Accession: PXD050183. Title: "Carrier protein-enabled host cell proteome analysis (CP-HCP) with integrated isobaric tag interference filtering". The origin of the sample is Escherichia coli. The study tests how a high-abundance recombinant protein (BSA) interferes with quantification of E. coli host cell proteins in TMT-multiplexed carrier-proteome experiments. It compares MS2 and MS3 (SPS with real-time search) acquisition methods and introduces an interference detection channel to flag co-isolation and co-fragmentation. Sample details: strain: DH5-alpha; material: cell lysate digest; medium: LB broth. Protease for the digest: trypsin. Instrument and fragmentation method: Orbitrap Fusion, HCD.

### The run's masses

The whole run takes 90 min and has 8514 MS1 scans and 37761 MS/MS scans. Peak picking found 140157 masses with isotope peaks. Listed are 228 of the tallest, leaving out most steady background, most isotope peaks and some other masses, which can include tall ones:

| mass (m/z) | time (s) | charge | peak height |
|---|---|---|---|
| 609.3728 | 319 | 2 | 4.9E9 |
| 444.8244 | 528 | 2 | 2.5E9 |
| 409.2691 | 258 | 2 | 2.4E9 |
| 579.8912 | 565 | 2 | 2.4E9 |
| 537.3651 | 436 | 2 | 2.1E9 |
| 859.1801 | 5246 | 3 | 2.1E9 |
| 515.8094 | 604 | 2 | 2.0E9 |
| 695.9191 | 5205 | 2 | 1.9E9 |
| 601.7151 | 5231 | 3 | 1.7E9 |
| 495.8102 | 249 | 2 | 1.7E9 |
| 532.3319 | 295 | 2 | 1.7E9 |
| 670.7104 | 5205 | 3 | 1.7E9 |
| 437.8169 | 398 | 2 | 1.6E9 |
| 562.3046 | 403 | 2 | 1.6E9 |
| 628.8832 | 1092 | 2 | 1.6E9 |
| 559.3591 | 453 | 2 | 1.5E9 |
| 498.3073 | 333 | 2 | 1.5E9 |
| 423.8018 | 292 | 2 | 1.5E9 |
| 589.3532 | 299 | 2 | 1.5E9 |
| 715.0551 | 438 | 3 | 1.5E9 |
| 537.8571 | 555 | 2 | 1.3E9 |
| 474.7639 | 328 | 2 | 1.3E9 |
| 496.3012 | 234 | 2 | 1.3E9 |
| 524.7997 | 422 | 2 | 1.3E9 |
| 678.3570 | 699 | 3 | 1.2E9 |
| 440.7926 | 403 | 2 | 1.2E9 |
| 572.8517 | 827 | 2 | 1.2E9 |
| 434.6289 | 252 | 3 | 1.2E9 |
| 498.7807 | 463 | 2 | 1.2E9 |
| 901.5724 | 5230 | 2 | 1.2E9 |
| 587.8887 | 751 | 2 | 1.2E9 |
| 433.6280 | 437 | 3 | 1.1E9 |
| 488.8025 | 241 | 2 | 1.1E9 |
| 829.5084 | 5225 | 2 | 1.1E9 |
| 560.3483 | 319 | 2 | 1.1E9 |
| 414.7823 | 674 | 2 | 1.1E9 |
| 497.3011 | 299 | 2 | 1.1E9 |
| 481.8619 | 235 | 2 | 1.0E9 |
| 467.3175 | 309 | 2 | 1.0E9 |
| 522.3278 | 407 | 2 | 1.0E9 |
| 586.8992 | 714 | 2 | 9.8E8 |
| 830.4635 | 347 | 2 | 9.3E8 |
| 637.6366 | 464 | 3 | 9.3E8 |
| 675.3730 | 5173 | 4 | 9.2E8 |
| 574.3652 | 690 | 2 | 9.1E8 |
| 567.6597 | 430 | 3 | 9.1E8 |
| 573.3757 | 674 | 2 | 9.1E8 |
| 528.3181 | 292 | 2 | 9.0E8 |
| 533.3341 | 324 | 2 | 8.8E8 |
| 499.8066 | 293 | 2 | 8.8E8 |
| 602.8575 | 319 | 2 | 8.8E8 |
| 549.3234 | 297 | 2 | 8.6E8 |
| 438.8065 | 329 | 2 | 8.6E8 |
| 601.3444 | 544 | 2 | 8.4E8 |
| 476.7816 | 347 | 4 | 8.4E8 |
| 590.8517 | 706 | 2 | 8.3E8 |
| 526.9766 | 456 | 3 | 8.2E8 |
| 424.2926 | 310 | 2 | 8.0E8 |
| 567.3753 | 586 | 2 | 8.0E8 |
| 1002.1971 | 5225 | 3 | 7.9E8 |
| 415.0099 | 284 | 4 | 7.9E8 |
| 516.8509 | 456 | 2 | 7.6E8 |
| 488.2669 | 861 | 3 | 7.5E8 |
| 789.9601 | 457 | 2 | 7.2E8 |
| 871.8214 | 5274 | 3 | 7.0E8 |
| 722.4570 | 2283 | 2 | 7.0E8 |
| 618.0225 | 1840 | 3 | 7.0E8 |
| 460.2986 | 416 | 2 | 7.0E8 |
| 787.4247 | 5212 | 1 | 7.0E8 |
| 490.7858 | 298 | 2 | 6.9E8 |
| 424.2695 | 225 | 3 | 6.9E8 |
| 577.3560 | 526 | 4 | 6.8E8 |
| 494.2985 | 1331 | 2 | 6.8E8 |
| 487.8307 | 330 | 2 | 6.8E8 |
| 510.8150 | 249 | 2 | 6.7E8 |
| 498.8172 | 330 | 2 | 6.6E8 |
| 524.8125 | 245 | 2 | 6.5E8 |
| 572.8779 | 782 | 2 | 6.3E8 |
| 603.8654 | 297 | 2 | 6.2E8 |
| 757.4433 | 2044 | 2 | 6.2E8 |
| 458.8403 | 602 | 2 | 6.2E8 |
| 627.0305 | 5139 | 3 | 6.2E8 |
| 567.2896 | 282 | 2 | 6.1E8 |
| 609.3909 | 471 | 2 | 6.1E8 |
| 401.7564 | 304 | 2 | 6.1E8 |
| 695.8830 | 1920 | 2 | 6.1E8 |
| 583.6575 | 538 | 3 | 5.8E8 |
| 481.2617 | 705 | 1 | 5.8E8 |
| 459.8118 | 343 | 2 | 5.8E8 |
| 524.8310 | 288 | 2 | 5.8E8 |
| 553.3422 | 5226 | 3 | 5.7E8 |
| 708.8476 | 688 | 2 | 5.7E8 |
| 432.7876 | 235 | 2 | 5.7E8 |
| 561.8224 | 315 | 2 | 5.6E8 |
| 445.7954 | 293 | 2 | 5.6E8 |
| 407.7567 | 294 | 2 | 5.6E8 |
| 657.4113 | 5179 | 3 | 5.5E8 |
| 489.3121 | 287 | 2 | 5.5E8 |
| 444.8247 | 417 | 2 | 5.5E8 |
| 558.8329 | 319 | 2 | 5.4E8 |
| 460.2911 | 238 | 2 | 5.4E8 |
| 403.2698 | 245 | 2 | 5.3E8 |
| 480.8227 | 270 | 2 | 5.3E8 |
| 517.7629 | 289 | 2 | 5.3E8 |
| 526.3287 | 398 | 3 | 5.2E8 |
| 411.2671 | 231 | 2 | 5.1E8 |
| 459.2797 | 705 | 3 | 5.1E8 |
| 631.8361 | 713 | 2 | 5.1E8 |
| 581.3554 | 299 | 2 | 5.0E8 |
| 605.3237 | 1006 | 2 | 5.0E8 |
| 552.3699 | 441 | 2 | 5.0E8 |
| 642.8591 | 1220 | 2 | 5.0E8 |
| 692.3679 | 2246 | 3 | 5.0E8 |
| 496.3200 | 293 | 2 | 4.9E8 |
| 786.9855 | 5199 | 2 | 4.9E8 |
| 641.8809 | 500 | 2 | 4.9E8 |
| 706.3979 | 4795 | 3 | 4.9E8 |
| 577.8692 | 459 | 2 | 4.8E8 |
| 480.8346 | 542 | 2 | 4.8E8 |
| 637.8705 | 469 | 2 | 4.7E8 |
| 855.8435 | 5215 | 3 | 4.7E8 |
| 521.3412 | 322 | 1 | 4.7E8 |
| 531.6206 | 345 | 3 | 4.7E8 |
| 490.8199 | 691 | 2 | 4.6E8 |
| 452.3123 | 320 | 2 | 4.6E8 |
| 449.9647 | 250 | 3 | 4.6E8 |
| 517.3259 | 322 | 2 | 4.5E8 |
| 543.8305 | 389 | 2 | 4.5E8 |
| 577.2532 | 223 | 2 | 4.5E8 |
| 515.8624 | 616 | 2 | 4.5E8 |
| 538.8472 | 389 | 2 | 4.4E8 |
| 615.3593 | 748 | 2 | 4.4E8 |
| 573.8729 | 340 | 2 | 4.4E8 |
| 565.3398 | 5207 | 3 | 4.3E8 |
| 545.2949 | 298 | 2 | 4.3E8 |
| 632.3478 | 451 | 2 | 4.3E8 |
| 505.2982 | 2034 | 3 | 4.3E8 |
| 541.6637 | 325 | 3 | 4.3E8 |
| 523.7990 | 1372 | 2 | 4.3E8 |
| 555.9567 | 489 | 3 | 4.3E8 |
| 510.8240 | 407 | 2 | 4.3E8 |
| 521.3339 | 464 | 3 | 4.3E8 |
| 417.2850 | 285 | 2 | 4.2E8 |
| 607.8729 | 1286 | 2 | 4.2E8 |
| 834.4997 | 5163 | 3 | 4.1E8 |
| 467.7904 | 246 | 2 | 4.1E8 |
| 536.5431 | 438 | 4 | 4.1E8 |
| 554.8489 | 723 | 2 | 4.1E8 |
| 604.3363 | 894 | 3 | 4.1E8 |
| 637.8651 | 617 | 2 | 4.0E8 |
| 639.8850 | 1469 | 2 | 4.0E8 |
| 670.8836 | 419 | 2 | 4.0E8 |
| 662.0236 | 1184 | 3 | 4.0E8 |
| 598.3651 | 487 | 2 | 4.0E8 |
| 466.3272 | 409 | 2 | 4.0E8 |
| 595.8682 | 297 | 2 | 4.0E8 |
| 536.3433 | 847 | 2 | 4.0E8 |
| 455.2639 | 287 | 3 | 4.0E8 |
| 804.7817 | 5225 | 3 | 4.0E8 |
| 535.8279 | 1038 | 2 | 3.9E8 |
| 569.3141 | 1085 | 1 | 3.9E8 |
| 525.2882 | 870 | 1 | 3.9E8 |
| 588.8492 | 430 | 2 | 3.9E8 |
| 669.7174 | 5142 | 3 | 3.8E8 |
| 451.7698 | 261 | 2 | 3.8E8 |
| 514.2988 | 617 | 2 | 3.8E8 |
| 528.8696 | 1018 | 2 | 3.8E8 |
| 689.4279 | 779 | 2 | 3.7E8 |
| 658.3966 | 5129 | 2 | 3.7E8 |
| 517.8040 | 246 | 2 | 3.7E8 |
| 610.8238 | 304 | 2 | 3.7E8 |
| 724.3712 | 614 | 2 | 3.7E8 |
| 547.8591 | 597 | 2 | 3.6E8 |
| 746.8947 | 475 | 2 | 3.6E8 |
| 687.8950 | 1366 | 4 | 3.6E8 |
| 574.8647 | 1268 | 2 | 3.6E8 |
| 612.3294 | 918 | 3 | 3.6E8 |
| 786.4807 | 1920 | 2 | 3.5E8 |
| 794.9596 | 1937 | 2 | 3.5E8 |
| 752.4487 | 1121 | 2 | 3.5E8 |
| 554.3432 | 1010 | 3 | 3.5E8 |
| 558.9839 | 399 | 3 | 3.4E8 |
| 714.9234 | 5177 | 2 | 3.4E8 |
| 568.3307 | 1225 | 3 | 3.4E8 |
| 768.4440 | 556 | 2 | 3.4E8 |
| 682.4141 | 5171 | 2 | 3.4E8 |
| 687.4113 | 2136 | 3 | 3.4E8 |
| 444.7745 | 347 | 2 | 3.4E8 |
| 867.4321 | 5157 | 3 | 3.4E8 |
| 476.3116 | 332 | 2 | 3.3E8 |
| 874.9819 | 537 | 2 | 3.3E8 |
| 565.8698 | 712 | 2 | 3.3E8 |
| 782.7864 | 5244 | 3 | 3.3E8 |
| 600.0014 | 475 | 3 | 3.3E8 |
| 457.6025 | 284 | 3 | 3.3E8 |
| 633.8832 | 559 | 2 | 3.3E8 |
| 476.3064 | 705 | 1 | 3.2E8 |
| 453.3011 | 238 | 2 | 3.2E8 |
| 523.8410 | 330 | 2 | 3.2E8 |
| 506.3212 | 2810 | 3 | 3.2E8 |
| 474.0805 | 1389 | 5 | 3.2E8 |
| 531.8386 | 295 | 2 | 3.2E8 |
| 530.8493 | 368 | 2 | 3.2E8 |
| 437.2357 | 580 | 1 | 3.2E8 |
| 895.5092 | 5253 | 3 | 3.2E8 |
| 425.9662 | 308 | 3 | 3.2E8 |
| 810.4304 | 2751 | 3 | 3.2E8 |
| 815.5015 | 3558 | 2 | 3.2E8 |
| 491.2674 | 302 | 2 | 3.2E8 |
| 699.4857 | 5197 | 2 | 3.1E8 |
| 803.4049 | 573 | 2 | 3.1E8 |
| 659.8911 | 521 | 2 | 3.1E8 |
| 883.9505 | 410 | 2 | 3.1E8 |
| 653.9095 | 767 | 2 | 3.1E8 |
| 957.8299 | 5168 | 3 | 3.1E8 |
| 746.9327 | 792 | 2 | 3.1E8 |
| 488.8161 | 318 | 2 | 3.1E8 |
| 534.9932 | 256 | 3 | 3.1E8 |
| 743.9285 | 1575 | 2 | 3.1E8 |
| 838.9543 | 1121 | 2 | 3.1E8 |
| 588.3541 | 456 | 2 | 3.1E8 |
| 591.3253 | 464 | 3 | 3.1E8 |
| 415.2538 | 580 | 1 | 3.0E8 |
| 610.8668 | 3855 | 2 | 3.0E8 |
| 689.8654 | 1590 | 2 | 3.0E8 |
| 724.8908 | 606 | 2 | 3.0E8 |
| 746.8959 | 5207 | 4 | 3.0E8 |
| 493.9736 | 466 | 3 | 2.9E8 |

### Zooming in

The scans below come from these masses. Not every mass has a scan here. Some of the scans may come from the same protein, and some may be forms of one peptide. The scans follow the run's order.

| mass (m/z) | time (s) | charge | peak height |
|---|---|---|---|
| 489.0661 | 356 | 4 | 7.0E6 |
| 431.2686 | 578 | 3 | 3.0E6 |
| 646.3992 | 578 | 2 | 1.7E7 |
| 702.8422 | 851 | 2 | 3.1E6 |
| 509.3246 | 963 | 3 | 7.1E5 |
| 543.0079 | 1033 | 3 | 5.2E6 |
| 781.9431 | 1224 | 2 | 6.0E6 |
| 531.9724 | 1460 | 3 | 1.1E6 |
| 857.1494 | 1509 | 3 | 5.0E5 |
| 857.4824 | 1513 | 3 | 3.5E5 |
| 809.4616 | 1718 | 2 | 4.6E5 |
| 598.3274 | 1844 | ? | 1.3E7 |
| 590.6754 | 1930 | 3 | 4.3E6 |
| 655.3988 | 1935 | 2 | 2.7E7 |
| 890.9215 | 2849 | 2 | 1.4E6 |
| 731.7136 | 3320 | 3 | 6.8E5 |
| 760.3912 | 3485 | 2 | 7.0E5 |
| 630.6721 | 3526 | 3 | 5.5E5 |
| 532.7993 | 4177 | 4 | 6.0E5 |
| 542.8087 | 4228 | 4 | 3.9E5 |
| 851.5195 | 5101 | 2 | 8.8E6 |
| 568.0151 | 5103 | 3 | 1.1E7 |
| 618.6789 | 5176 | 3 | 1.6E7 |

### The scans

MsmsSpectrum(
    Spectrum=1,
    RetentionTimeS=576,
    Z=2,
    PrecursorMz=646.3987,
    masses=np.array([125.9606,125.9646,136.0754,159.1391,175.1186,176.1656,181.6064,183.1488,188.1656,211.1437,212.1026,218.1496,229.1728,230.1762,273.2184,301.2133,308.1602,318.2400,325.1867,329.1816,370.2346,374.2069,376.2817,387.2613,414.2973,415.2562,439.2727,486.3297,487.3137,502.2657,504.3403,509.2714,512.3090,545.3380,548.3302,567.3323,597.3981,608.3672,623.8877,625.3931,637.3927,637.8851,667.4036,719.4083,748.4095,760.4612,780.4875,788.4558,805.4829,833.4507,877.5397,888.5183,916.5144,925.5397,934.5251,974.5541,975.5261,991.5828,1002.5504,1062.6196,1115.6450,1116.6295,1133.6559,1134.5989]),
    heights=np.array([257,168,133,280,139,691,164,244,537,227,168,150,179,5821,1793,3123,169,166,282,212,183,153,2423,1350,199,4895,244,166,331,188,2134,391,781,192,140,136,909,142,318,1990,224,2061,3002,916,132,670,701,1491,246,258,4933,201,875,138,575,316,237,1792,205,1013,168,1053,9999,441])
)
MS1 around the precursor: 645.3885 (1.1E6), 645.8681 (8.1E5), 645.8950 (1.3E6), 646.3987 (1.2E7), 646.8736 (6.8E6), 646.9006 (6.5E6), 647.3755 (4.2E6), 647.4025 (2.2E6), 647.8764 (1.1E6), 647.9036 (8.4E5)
Top candidate: [TMT6plex]-ANPLYQK[TMT6plex], almost certain, 99%
Protein: Aspartate carbamoyltransferase catalytic subunit (pyrB, P0A788)
Ions assigned: Y immonium = 136.0754, int. NP = 212.1026, a1 = 273.2184, b1 = 301.2133, y1 = 376.2817, a2 = 387.2613, b2 = 415.2562, y5++ = 439.2727, y2-H2O = 486.3297, y2-NH3 = 487.3137, y2 = 504.3403, b3 = 512.3090, a4 = 597.3981, b4-NH3 = 608.3672, b4 = 625.3931, parent-H2O++ = 637.3927, parent-NH3++ = 637.8851, y3 = 667.4036, a5 = 760.4612, y4 = 780.4875, b5 = 788.4558, y5 = 877.5397, a6 = 888.5183, b6 = 916.5144, y6-NH3 = 974.5541, y6 = 991.5828

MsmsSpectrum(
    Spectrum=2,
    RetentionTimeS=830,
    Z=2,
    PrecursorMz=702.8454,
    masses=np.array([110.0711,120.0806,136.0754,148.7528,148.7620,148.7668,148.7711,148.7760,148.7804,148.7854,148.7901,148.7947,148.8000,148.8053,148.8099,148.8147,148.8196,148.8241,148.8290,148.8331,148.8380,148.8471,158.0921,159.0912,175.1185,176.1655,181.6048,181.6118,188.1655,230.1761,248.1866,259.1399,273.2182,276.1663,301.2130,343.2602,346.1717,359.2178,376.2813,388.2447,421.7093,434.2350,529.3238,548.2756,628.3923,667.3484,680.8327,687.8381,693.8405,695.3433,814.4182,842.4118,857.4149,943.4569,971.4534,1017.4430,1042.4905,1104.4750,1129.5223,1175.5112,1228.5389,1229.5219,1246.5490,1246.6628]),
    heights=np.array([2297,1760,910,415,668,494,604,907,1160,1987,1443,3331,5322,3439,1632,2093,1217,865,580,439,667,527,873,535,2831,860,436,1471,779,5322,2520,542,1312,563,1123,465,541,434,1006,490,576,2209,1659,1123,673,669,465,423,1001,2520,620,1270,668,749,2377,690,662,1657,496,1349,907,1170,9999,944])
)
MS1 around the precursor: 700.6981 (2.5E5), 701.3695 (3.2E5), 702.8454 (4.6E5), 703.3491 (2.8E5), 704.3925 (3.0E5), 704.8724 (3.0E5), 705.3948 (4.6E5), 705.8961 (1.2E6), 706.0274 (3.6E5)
Top candidate: [TMT6plex]-ASC[Carbamidomethyl]FFEASTR, almost certain, 99%
Protein: Aspartate carbamoyltransferase catalytic subunit (pyrB, P0A788)
Ions assigned: F immonium = 120.0806, y1-NH3 = 158.0921, y1 = 175.1185, y2-NH3 = 259.1399, y2 = 276.1663, b1 = 301.2130, y3-NH3 = 346.1717, b2 = 388.2447, y4 = 434.2350, b3 = 548.2756, a4 = 667.3484, parent-H2O++ = 693.8405, b4 = 695.3433, a5 = 814.4182, b5 = 842.4118, y7 = 857.4149, a6 = 943.4569, b6 = 971.4534, y8 = 1017.4430, b7 = 1042.4905, y9 = 1104.4750, b8 = 1129.5223

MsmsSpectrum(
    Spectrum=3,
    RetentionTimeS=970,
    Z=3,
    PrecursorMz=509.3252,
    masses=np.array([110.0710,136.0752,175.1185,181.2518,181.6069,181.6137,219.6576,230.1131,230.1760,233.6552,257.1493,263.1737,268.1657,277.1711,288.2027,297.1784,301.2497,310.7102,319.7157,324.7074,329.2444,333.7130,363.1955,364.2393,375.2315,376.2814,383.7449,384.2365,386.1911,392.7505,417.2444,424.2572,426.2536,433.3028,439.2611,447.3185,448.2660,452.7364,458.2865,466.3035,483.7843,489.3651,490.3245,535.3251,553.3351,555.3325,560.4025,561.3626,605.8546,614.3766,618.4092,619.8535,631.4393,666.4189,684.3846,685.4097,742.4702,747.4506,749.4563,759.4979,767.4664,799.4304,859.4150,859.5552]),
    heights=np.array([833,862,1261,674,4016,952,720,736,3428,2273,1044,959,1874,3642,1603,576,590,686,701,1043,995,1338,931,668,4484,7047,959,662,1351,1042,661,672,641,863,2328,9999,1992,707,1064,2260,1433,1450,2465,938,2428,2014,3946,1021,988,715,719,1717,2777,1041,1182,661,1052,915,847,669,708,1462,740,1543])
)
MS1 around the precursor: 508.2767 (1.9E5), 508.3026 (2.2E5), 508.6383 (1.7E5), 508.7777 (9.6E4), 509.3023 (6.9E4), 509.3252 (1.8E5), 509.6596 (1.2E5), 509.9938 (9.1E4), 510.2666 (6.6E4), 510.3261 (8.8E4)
Top candidate: [TMT6plex]-VHSLTQALAK[TMT6plex], almost certain, 99%
Protein: Aspartate carbamoyltransferase catalytic subunit (pyrB, P0A788)
Ions assigned: H immonium = 110.0710, b2++ = 233.6552, b3-H2O++ = 268.1657, b3++ = 277.1711, a1 = 301.2497, b4-H2O++ = 324.7074, b1 = 329.2444, b4++ = 333.7130, b5-H2O++ = 375.2315, y1 = 376.2814, b5++ = 384.2365, b6-H2O++ = 439.2611, y2 = 447.3185, b6++ = 448.2660, b2 = 466.3035, b7++ = 483.7843, b3-H2O = 535.3251, b3 = 553.3351, y3 = 560.4025, y4 = 631.4393, b4 = 666.4189, y5-NH3 = 742.4702, b5-H2O = 749.4563, y5 = 759.4979, b5 = 767.4664

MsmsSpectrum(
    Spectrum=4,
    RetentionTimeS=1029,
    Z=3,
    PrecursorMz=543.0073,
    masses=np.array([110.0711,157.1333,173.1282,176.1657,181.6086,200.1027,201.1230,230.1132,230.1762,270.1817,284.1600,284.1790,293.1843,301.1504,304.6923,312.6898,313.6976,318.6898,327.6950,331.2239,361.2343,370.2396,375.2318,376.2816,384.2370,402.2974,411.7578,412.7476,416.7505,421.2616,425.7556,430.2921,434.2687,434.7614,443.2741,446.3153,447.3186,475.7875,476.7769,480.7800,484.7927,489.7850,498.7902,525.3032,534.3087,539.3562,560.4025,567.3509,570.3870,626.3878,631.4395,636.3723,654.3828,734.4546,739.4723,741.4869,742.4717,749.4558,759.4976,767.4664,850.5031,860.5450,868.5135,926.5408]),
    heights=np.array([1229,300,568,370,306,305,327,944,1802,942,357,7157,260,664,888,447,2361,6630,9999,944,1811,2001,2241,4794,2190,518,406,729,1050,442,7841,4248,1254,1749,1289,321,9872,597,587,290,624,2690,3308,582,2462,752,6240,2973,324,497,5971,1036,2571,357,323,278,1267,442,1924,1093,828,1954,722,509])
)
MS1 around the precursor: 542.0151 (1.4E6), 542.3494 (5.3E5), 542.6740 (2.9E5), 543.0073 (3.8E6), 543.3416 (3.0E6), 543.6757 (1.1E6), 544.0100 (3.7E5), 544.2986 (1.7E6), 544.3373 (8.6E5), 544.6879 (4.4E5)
Compared with scan 3, the neutral mass is about 101.05 Da heavier. Recurring here: scan 3's y1, y2, y3, y4 and y5. Shifted by that mass, divided by the ion's charge: that scan's b1 to 430.2921 (b2 here), b2 to 567.3509 (b3 here), b2++ to 284.1790 (b3++ here), b3 to 654.3828 (b4 here), b3++ to 327.6950 (b4++ here).
Top candidate: [TMT6plex]-TVHSLTQALAK[TMT6plex], almost certain, 99%
Protein: Aspartate carbamoyltransferase catalytic subunit (pyrB, P0A788)
Ions assigned: H immonium = 110.0711, int. SL-CO = 173.1282, int. QA = 200.1027, int. SL = 201.1230, int. TQ = 230.1132, b3++ = 284.1790, int. TQA = 301.1504, b4-H2O++ = 318.6898, b4++ = 327.6950, b1 = 331.2239, b5-H2O++ = 375.2318, y1 = 376.2816, b5++ = 384.2370, a2 = 402.2974, b6-H2O++ = 425.7556, b2 = 430.2921, b6++ = 434.7614, y2 = 447.3186, b7-H2O++ = 489.7850, b7++ = 498.7902, b8-H2O++ = 525.3032, b8++ = 534.3087, a3 = 539.3562, y3 = 560.4025, b3 = 567.3509, a4 = 626.3878, y4 = 631.4395, b4-H2O = 636.3723, b4 = 654.3828, a5 = 739.4723, y5-NH3 = 742.4717, b5-H2O = 749.4558, y5 = 759.4976, b5 = 767.4664, b6-H2O = 850.5031, y6 = 860.5450, b6 = 868.5135

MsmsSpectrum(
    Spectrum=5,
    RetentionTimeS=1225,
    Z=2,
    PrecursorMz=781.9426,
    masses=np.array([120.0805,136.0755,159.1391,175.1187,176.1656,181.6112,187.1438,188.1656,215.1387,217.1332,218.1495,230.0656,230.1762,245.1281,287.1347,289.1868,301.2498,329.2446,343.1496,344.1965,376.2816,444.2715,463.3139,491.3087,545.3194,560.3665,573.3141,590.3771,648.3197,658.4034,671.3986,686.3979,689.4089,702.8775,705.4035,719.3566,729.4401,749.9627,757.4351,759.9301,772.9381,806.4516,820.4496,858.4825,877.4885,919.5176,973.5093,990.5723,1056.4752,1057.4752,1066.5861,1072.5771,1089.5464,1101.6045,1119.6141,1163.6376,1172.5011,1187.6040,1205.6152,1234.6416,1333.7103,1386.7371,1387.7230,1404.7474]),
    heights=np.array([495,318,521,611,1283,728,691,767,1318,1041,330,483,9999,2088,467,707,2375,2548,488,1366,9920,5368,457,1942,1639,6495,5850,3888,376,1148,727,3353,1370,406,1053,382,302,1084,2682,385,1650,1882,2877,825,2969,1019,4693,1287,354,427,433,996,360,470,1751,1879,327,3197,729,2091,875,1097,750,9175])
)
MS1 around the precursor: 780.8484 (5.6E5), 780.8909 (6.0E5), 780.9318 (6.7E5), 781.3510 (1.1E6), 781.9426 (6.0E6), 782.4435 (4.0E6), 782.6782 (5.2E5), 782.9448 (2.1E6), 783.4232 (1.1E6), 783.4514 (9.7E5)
Top candidate: [TMT6plex]-VDEIATDVDK[TMT6plex], almost certain, 99%
Protein: Aspartate carbamoyltransferase catalytic subunit (pyrB, P0A788)
Ions assigned: a1 = 301.2498, b1 = 329.2446, y1 = 376.2816, b2 = 444.2715, y2 = 491.3087, a3 = 545.3194, b3 = 573.3141, y3 = 590.3771, a4 = 658.4034, b4 = 686.3979, y4 = 705.4035, a5 = 729.4401, b5 = 757.4351, parent-H2O++ = 772.9381, y5 = 806.4516, b6 = 858.4825, y6 = 877.4885, b7 = 973.5093, y7 = 990.5723, b8 = 1072.5771, y8-H2O = 1101.6045, y8 = 1119.6141, b9 = 1187.6040, y9 = 1234.6416

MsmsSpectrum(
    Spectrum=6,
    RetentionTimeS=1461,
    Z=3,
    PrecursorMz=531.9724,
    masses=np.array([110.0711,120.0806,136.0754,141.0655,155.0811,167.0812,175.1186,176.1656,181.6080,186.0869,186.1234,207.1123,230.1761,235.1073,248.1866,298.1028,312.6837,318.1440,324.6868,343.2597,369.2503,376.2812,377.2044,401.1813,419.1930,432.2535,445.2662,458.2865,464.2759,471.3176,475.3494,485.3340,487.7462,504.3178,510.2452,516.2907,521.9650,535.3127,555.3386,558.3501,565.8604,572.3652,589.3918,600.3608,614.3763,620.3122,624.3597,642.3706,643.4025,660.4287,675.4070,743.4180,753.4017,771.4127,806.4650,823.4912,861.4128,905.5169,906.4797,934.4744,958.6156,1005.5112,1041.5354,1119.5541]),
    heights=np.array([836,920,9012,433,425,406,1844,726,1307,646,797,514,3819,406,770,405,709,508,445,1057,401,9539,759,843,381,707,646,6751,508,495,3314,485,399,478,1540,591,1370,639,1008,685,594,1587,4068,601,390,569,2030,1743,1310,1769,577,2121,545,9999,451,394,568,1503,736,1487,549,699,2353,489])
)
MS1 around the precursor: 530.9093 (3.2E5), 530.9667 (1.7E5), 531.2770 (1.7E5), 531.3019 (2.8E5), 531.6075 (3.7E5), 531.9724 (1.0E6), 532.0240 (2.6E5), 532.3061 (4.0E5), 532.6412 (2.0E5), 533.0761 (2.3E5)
Top candidate: [TMT6plex]-LDPSEYANVK[TMT6plex], almost certain, 99%
Protein: Aspartate carbamoyltransferase catalytic subunit (pyrB, P0A788)
Ions assigned: Y immonium = 136.0754, int. AN = 186.0869, int. YA-CO = 207.1123, int. YA = 235.1073, b1 = 343.2597, y1 = 376.2812, b2 = 458.2865, y2 = 475.3494, b3 = 555.3386, y3-NH3 = 572.3652, y3 = 589.3918, a4 = 614.3763, b4-H2O = 624.3597, b4 = 642.3706, y4-NH3 = 643.4025, y4 = 660.4287, a5 = 743.4180, b5-H2O = 753.4017, b5 = 771.4127, y5-NH3 = 806.4650, y5 = 823.4912, a6 = 906.4797, b6 = 934.4744, b7 = 1005.5112, b8 = 1119.5541

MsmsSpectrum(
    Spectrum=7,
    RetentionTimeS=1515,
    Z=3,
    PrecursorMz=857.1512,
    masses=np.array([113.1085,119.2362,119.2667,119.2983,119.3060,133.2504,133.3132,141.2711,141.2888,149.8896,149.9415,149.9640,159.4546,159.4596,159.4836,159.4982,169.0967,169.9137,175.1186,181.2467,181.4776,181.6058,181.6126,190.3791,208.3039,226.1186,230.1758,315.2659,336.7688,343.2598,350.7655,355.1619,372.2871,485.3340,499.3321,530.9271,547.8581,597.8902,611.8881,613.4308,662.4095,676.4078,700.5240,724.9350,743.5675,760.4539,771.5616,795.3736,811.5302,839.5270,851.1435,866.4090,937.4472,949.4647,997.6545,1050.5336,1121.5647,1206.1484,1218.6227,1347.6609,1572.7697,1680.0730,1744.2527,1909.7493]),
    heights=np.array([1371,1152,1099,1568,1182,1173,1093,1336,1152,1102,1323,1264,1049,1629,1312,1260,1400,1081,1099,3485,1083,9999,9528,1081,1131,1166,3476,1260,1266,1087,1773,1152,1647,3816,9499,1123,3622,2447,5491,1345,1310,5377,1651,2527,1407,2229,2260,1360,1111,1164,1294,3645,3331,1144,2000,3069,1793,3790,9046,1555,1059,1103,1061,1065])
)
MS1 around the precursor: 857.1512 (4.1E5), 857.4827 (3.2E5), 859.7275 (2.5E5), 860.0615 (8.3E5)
Top candidate: [TMT6plex]-LK[TMT6plex]APEPQEPALAANSQSFGR, almost certain, 99%
Protein: DNA mismatch repair protein MutL (mutL, P23367)
Ions assigned: int. AP = 169.0967, y1 = 175.1186, int. PQ = 226.1186, a1 = 315.2659, b1 = 343.2598, b2++ = 350.7655, int. EPQ = 355.1619, b5++ = 499.3321, b6++ = 547.8581, b7++ = 611.8881, b8++ = 676.4078, b2 = 700.5240, b9++ = 724.9350, a3 = 743.5675, b10++ = 760.4539, b3 = 771.5616, y7 = 795.3736, parent-H2O+++ = 851.1435, y8 = 866.4090, y9 = 937.4472, b5 = 997.6545, y10 = 1050.5336, y11 = 1121.5647, y12 = 1218.6227, y13 = 1347.6609, y15 = 1572.7697

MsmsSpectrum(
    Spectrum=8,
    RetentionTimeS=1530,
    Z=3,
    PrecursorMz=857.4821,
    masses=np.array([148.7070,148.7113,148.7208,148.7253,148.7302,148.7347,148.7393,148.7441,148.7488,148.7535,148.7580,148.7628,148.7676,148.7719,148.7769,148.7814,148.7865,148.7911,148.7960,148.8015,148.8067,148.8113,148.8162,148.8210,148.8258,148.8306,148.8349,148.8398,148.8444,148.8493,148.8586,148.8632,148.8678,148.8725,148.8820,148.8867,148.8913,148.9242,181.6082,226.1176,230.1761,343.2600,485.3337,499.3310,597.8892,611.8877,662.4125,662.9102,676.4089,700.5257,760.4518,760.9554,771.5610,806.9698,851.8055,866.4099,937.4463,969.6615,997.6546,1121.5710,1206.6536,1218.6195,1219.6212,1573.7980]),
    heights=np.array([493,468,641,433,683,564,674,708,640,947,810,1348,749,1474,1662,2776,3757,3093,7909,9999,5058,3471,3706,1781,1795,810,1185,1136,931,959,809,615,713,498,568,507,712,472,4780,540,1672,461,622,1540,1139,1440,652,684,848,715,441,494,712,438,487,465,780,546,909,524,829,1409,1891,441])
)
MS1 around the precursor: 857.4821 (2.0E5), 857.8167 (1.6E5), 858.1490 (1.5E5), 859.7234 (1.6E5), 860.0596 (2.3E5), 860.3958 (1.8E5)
Top candidate: [TMT6plex]-LK[TMT6plex]APEPQEPALAANSQSFGR at M+1, highly likely, 90%
Protein: DNA mismatch repair protein MutL (mutL, P23367)
Ions assigned: b1 = 343.2600, b5++ = 499.3310, b7++ = 611.8877, b8++ = 676.4089, b2 = 700.5257, b10++ = 760.4518, b10++ isotope = 760.9554, b3 = 771.5610, y8 = 866.4099, y9 = 937.4463, a5 = 969.6615, b5 = 997.6546, y11 = 1121.5710, y12 = 1218.6195, y12 isotope = 1219.6212

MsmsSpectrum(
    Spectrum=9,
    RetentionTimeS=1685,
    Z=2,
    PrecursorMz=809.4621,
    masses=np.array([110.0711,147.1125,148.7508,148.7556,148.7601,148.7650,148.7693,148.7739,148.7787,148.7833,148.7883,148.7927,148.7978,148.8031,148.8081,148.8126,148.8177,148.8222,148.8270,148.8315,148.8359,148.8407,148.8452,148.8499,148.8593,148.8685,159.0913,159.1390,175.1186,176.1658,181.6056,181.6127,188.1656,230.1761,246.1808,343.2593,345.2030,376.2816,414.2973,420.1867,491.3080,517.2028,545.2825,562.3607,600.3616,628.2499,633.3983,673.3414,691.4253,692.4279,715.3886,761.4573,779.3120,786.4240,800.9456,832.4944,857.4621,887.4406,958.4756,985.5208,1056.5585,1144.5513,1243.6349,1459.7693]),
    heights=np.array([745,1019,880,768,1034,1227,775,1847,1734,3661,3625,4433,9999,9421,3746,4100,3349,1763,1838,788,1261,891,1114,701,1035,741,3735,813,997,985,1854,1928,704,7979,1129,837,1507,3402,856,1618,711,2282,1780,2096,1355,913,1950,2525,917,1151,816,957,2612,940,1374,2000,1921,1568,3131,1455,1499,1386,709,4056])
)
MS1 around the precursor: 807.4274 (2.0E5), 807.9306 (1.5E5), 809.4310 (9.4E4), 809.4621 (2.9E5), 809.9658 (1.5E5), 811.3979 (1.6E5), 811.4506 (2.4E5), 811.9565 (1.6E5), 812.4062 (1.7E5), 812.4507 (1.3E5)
Top candidate: none found

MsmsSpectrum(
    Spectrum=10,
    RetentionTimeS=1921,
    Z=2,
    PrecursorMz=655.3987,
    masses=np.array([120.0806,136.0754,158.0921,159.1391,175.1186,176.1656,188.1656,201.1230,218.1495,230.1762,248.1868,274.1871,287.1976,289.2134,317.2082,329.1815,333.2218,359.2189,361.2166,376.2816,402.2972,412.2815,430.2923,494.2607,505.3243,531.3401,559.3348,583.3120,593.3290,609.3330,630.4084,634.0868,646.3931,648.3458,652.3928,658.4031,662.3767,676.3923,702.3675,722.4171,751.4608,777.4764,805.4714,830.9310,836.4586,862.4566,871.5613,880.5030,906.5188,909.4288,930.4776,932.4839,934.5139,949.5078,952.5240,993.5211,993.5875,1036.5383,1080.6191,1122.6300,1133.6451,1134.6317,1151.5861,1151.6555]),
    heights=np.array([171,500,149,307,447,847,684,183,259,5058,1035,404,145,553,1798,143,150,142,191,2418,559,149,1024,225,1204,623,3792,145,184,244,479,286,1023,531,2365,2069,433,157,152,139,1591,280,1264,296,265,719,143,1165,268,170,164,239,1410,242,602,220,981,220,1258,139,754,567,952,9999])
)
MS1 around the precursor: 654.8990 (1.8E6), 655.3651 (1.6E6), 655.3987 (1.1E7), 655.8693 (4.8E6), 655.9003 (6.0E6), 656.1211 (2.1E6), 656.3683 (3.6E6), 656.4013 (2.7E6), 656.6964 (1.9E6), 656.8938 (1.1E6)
Top candidate: [TMT6plex]-SLEVFEK[TMT6plex], almost certain, 99%
Protein: Cell division protein ZapB (zapB, P0AF38)
Ions assigned: F immonium = 120.0806, a1 = 289.2134, b1 = 317.2082, y1 = 376.2816, a2 = 402.2972, b2-H2O = 412.2815, b2 = 430.2923, y2 = 505.3243, a3 = 531.3401, b3 = 559.3348, a4 = 630.4084, parent-H2O++ = 646.3931, y3 = 652.3928, b4 = 658.4031, y4 = 751.4608, a5 = 777.4764, b5 = 805.4714, y5 = 880.5030, a6 = 906.5188, b6 = 934.5139, y6 = 993.5875

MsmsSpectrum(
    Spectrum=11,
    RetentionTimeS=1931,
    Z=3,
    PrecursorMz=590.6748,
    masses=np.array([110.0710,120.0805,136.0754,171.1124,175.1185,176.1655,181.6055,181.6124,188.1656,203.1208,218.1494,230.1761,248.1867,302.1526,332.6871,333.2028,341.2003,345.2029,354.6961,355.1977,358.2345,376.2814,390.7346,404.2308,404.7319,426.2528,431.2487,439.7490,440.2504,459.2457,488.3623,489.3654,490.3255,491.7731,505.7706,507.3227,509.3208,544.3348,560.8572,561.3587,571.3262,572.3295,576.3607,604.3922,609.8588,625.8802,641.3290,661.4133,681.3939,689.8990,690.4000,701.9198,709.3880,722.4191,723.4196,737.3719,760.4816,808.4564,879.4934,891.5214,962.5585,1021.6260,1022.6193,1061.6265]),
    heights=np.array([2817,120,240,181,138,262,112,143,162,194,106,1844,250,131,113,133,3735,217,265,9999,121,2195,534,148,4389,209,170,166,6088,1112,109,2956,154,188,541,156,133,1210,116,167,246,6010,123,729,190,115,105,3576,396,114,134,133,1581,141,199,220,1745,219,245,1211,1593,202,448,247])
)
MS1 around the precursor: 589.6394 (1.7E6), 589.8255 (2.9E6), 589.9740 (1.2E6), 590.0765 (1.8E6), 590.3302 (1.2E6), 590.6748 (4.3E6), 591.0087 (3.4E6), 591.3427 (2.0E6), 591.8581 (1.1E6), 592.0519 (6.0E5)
Top candidate: [TMT6plex]-DNLHVAMVGDLK[TMT6plex], almost certain, 99%
Protein: Aspartate carbamoyltransferase catalytic subunit (pyrB, P0A788)
Ions assigned: H immonium = 110.0710, int. VA = 171.1124, int. VAM = 302.1526, b1 = 345.2029, b4++ = 355.1977, y1 = 376.2814, b5++ = 404.7319, a2 = 431.2487, b6++ = 440.2504, b2 = 459.2457, y2 = 489.3654, b7++ = 505.7706, a3 = 544.3348, b3 = 572.3295, y3 = 604.3922, b10++ = 641.3290, y4 = 661.4133, a4 = 681.3939, b4 = 709.3880, y5 = 760.4816, b5 = 808.4564, b6 = 879.4934, y6 = 891.5214, y7 = 962.5585, y8 = 1061.6265

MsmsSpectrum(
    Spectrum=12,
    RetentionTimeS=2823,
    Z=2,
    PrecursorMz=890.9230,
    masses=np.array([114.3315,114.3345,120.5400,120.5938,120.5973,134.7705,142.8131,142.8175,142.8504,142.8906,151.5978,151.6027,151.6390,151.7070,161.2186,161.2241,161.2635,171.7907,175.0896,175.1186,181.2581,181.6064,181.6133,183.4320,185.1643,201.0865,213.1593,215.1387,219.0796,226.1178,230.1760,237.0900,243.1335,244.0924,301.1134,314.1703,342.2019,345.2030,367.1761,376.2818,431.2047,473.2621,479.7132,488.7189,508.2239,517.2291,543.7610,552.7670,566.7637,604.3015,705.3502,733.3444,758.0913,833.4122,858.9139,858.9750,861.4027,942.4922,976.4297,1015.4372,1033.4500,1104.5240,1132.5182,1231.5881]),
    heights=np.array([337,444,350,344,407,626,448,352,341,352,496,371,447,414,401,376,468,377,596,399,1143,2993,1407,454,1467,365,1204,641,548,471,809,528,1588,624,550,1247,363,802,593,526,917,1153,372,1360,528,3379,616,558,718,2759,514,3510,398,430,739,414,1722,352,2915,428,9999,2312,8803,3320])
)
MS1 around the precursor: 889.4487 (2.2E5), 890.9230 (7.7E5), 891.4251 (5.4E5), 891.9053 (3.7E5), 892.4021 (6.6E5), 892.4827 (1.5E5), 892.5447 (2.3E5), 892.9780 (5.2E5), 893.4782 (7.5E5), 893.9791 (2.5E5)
Top candidate: [TMT6plex]-DQMEQDGVVLEAMS, almost certain, 99%
Protein: Transcriptional repressor MprA (mprA, P0ACS1)
Ions assigned: int. VL-CO = 185.1643, int. EA = 201.0865, int. VL = 213.1593, int. LE-CO = 215.1387, y2-H2O = 219.0796, y2 = 237.0900, int. LE = 243.1335, int. QD = 244.0924, int. QDG = 301.1134, int. LEA = 314.1703, int. VLE = 342.2019, b1 = 345.2030, b2 = 473.2621, b3 = 604.3015, a4 = 705.3502, b4 = 733.3444, a5 = 833.4122, b5 = 861.4027, b6 = 976.4297, b7-H2O = 1015.4372, b7 = 1033.4500, a8 = 1104.5240, b8 = 1132.5182, b9 = 1231.5881

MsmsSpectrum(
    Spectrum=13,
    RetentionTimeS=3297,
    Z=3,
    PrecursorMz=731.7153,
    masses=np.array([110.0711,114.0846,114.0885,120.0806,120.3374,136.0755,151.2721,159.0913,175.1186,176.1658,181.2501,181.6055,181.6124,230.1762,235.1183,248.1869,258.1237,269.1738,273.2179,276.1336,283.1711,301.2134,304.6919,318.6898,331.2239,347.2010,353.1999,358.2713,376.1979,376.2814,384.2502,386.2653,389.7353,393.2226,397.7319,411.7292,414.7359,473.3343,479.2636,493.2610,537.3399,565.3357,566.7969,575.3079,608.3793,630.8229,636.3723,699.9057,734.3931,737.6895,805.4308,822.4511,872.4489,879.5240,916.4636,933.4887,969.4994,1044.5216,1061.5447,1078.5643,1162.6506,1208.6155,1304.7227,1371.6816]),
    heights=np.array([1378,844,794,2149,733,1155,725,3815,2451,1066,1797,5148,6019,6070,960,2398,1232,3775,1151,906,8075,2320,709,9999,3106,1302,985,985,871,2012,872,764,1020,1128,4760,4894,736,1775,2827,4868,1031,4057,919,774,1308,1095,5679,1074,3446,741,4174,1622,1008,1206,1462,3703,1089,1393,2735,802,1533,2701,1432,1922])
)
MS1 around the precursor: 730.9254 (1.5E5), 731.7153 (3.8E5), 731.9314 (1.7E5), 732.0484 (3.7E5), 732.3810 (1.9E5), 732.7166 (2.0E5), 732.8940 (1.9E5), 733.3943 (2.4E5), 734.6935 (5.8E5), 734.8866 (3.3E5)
Top candidate: [TMT6plex]-TPHAWYFQQAGNGIFAR, almost certain, 99%
Protein: Aspartate carbamoyltransferase catalytic subunit (pyrB, P0A788)
Ions assigned: H immonium = 110.0711, F immonium = 120.0806, Y immonium = 136.0755, W immonium = 159.0913, y1 = 175.1186, int. PH = 235.1183, int. AW = 258.1237, int. FQ = 276.1336, b3++ = 283.1711, b4++ = 318.6898, b1 = 331.2239, y3-NH3 = 376.1979, y3 = 393.2226, b5++ = 411.7292, b6++ = 493.2610, a3 = 537.3399, b3 = 565.3357, b7++ = 566.7969, b8++ = 630.8229, b4 = 636.3723, y7 = 734.3931, y8 = 805.4308, b5 = 822.4511, y9-NH3 = 916.4636, y9 = 933.4887, y10-NH3 = 1044.5216, y10 = 1061.5447, y11 = 1208.6155, y12 = 1371.6816

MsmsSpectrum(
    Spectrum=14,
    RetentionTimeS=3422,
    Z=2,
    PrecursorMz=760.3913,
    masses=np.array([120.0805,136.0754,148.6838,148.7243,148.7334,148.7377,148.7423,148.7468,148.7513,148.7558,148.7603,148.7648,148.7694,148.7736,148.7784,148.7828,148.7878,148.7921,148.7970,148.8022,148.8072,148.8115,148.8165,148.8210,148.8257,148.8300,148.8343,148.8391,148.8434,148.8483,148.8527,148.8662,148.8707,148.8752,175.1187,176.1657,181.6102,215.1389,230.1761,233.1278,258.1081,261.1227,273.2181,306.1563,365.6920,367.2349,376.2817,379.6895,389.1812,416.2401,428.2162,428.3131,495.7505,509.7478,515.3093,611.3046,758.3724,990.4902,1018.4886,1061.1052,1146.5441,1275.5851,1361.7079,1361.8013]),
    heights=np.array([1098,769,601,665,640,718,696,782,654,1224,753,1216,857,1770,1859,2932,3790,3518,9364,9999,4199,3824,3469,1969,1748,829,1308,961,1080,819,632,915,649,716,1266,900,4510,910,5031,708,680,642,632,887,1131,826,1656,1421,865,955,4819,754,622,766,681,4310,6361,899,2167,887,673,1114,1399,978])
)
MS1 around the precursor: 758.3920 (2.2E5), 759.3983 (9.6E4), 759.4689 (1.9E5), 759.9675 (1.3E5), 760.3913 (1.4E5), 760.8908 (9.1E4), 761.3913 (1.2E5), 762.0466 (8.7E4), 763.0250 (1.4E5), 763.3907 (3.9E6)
Top candidate: [TMT6plex]-HEDFPYQEIL, almost certain, 99%
Protein: Transcriptional repressor MprA (mprA, P0ACS1)
Ions assigned: F immonium = 120.0805, Y immonium = 136.0754, b1 = 367.2349, b5++ = 428.2162, b6++ = 509.7478, b3 = 611.3046, b4 = 758.3724, a6 = 990.4902, b6 = 1018.4886, b7 = 1146.5441, b8 = 1275.5851

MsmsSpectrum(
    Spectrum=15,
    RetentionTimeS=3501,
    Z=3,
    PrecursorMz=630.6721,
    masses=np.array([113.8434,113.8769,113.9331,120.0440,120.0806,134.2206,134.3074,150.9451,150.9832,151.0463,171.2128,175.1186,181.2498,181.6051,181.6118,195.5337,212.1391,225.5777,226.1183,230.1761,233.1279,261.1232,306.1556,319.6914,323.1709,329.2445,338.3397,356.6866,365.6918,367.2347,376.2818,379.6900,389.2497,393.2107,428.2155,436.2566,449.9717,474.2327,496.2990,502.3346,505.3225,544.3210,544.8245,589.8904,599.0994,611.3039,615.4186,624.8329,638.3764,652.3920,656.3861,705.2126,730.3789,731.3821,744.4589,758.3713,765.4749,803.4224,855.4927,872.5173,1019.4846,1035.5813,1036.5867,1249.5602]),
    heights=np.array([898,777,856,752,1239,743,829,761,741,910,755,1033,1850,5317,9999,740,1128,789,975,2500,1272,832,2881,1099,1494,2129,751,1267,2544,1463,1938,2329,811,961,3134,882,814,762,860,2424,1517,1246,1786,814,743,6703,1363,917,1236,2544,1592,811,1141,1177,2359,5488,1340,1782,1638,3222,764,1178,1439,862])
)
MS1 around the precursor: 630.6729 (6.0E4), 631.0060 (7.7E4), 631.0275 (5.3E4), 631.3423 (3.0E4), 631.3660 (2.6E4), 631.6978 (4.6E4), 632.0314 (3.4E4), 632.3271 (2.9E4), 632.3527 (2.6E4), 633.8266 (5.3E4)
Relative to scan 14, the neutral mass is about 370.23 Da heavier. The peaks in common include scan 14's b1, b3, b4 and b5++.
Top candidate: [TMT6plex]-HEDFPYQEILLTR, almost certain, 99%
Protein: Transcriptional repressor MprA (mprA, P0ACS1)
Ions assigned: F immonium = 120.0806, y1 = 175.1186, b3++ = 306.1556, b1 = 367.2347, b4++ = 379.6900, y3 = 389.2497, b5++ = 428.2155, y4 = 502.3346, b3 = 611.3039, y5 = 615.4186, y6 = 744.4589, b4 = 758.3713, y7-NH3 = 855.4927, y7 = 872.5173, y8 = 1035.5813, y8 isotope = 1036.5867

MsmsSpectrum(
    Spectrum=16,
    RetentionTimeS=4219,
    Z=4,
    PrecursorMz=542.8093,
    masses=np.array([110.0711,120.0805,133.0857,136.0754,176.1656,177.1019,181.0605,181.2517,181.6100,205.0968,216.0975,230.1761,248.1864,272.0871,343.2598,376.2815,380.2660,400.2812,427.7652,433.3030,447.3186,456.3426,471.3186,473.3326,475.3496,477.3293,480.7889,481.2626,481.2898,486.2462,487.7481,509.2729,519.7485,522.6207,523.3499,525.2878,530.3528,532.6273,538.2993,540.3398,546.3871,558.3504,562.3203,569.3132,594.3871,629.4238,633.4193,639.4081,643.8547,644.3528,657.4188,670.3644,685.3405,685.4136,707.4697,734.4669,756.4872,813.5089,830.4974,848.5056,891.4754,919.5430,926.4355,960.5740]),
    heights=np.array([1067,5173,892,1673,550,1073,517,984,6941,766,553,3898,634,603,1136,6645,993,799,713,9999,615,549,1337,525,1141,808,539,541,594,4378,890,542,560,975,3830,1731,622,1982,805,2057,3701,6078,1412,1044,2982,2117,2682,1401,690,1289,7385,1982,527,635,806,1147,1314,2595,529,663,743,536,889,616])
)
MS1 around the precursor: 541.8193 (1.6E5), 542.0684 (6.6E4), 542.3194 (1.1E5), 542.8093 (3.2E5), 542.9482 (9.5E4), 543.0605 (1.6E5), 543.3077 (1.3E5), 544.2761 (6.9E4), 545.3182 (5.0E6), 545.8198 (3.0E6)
Top candidate: [TMT6plex]-LGASVVGFSDSANTSLGK[TMT6plex], almost certain, 99%
Protein: Aspartate carbamoyltransferase catalytic subunit (pyrB, P0A788)
Ions assigned: F immonium = 120.0805, b1 = 343.2598, y1 = 376.2815, b2 = 400.2812, y2 = 433.3030, b3 = 471.3186, a4 = 530.3528, parent-H2O++++ = 538.2993, b4-H2O = 540.3398, y3 = 546.3871, b4 = 558.3504, a5 = 629.4238, y4 = 633.4193, b5-H2O = 639.4081, b5 = 657.4188, y5 = 734.4669, b6 = 756.4872, b7 = 813.5089, y6-H2O = 830.4974, y6 = 848.5056, y7 = 919.5430, b8 = 960.5740

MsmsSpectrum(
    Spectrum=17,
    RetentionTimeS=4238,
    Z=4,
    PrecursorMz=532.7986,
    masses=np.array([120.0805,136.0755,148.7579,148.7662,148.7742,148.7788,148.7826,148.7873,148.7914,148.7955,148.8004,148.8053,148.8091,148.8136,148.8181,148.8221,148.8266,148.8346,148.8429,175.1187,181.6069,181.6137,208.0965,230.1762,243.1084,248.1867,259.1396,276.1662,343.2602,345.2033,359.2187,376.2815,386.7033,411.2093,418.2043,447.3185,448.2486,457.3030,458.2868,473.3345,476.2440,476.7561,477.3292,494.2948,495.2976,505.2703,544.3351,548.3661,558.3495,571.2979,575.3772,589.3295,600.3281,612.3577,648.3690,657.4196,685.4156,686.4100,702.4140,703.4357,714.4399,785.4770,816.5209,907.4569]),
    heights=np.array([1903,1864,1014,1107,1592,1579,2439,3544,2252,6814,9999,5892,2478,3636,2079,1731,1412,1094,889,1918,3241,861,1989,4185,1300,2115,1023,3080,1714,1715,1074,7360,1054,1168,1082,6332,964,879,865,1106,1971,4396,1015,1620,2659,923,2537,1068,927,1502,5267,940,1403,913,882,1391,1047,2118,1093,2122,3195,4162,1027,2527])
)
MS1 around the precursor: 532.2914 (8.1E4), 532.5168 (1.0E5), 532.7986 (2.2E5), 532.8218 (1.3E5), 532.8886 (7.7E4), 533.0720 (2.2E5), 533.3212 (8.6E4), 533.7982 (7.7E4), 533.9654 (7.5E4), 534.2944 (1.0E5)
Top candidate: no confident match

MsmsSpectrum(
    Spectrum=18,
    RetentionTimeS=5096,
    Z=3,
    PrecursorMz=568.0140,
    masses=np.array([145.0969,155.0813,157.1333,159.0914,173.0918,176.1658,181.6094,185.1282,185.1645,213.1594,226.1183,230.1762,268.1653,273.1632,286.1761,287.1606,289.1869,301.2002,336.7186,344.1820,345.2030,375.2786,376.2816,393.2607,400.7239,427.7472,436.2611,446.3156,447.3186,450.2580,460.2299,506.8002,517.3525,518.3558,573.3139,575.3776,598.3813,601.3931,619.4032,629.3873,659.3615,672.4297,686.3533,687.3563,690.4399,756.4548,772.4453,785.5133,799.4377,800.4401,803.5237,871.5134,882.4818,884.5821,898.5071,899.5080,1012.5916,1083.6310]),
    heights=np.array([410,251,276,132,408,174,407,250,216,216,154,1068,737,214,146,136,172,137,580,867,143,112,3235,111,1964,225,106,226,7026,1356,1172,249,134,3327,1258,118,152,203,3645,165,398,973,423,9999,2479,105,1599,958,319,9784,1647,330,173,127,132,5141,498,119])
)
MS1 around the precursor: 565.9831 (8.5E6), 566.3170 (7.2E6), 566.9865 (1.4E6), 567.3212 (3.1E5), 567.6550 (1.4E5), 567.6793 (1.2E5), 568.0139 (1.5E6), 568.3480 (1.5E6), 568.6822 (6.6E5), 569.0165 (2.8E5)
Top candidate: [TMT6plex]-DDLNLVLATAAK[TMT6plex], almost certain, 99%
Protein: Aspartate carbamoyltransferase catalytic subunit (pyrB, P0A788)
Ions assigned: int. AT-CO = 145.0969, int. AT-H2O = 155.0813, int. LA-CO = 157.1333, int. AT = 173.0918, int. LA = 185.1282, int. LV-CO = 185.1645, int. LV = 213.1594, int. LAT-H2O = 268.1653, int. LAT = 286.1761, y4-H2O++ = 301.2002, y5-H2O++ = 336.7186, b1 = 345.2030, y1 = 376.2816, y6-H2O++ = 393.2607, y2 = 447.3186, b2 = 460.2299, y3 = 518.3558, b3 = 573.3139, y4-H2O = 601.3931, y4 = 619.4032, a4 = 659.3615, y5-H2O = 672.4297, b4 = 687.3563, y5 = 690.4399, a5 = 772.4453, y6-H2O = 785.5133, b5 = 800.4401, y6 = 803.5237, a6 = 871.5134, b6-NH3 = 882.4818, y7-H2O = 884.5821, b6 = 899.5080, b7 = 1012.5916, b8 = 1083.6310

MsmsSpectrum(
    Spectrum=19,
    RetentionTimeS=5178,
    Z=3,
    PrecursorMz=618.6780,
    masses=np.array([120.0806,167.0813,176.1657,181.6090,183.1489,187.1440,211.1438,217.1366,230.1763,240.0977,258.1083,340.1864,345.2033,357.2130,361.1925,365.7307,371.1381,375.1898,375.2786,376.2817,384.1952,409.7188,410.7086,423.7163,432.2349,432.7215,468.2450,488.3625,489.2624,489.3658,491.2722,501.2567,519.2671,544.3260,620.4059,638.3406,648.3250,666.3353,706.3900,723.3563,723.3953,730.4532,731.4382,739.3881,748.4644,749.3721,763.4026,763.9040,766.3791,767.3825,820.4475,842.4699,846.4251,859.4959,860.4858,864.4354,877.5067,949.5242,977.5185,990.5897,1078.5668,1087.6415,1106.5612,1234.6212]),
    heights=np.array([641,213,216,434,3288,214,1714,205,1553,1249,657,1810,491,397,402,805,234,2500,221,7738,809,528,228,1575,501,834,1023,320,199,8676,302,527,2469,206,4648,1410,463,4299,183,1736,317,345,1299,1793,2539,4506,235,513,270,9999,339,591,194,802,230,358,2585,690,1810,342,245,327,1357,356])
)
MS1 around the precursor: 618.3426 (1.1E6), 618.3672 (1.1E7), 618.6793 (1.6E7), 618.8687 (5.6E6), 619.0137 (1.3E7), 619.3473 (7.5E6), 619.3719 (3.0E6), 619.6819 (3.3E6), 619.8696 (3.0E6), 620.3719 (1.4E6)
Top candidate: [TMT6plex]-DSSFTPIEQMLK[TMT6plex], almost certain, 99%
Protein: Transcriptional repressor MprA (mprA, P0ACS1)
Ions assigned: F immonium = 120.0806, int. PI-CO = 183.1489, int. PI = 211.1438, int. EQ-H2O = 240.0977, int. EQ = 258.1083, int. PIE = 340.1864, b1 = 345.2033, y1 = 376.2817, b2 = 432.2349, int. PIEQ = 468.2450, y2 = 489.3658, a3 = 491.2722, b3-H2O = 501.2567, b3 = 519.2671, y7++ = 544.3260, y3 = 620.4059, a4 = 638.3406, b4-H2O = 648.3250, b4 = 666.3353, y4-H2O = 730.4532, y4-NH3 = 731.4382, a5 = 739.3881, y4 = 748.4644, b5-H2O = 749.3721, b5 = 767.3825, b6-H2O = 846.4251, y5-H2O = 859.4959, y5-NH3 = 860.4858, b6 = 864.4354, y5 = 877.5067, a7 = 949.5242, b7 = 977.5185, y6 = 990.5897, a8 = 1078.5668, y7 = 1087.6415, b8 = 1106.5612, b9 = 1234.6212

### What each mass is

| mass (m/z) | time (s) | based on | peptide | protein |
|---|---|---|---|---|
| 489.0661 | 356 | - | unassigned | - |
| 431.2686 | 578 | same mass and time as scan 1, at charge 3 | [TMT6plex]-ANPLYQK[TMT6plex] | pyrB |
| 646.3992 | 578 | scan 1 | [TMT6plex]-ANPLYQK[TMT6plex] | pyrB |
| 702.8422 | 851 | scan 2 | [TMT6plex]-ASC[Carbamidomethyl]FFEASTR | pyrB |
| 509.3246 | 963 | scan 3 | [TMT6plex]-VHSLTQALAK[TMT6plex] | pyrB |
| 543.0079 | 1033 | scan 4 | [TMT6plex]-TVHSLTQALAK[TMT6plex] | pyrB |
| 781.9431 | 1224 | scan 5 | [TMT6plex]-VDEIATDVDK[TMT6plex] | pyrB |
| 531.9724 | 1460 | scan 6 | [TMT6plex]-LDPSEYANVK[TMT6plex] | pyrB |
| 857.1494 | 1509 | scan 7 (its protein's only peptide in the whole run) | [TMT6plex]-LK[TMT6plex]APEPQEPALAANSQSFGR | mutL (rests on one peptide) |
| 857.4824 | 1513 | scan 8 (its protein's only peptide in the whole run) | [TMT6plex]-LK[TMT6plex]APEPQEPALAANSQSFGR at M+1 | mutL (rests on one peptide) |
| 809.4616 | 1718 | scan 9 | unassigned | - |
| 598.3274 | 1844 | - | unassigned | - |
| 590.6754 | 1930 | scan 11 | [TMT6plex]-DNLHVAMVGDLK[TMT6plex] | pyrB |
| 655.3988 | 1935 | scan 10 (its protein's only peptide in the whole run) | [TMT6plex]-SLEVFEK[TMT6plex] | zapB (rests on one peptide) |
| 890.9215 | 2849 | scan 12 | [TMT6plex]-DQMEQDGVVLEAMS | mprA |
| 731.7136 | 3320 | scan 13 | [TMT6plex]-TPHAWYFQQAGNGIFAR | pyrB |
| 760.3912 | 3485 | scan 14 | [TMT6plex]-HEDFPYQEIL | mprA |
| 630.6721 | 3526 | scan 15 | [TMT6plex]-HEDFPYQEILLTR | mprA |
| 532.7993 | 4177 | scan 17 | unassigned | - |
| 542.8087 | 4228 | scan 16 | [TMT6plex]-LGASVVGFSDSANTSLGK[TMT6plex] | pyrB |
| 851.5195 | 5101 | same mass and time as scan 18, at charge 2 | [TMT6plex]-DDLNLVLATAAK[TMT6plex] | pyrB |
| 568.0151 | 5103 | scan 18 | [TMT6plex]-DDLNLVLATAAK[TMT6plex] | pyrB |
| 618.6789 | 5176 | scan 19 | [TMT6plex]-DSSFTPIEQMLK[TMT6plex] | mprA |

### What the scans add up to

- Scans 1, 2, 3, 4, 5, 6, 11, 13, 16 and 18: 10 peptides of Aspartate carbamoyltransferase catalytic subunit (pyrB, P0A788). These scans cover residues 2-8, 19-30, 46-55, 67-84, 154-165, 169-179, 236-245 and 271-297 of its 311 residues.
- Scans 12, 14, 15 and 19: 4 peptides of Transcriptional repressor MprA (mprA, P0ACS1). These scans cover residues 2-13, 19-31 and 163-176 of its 176 residues.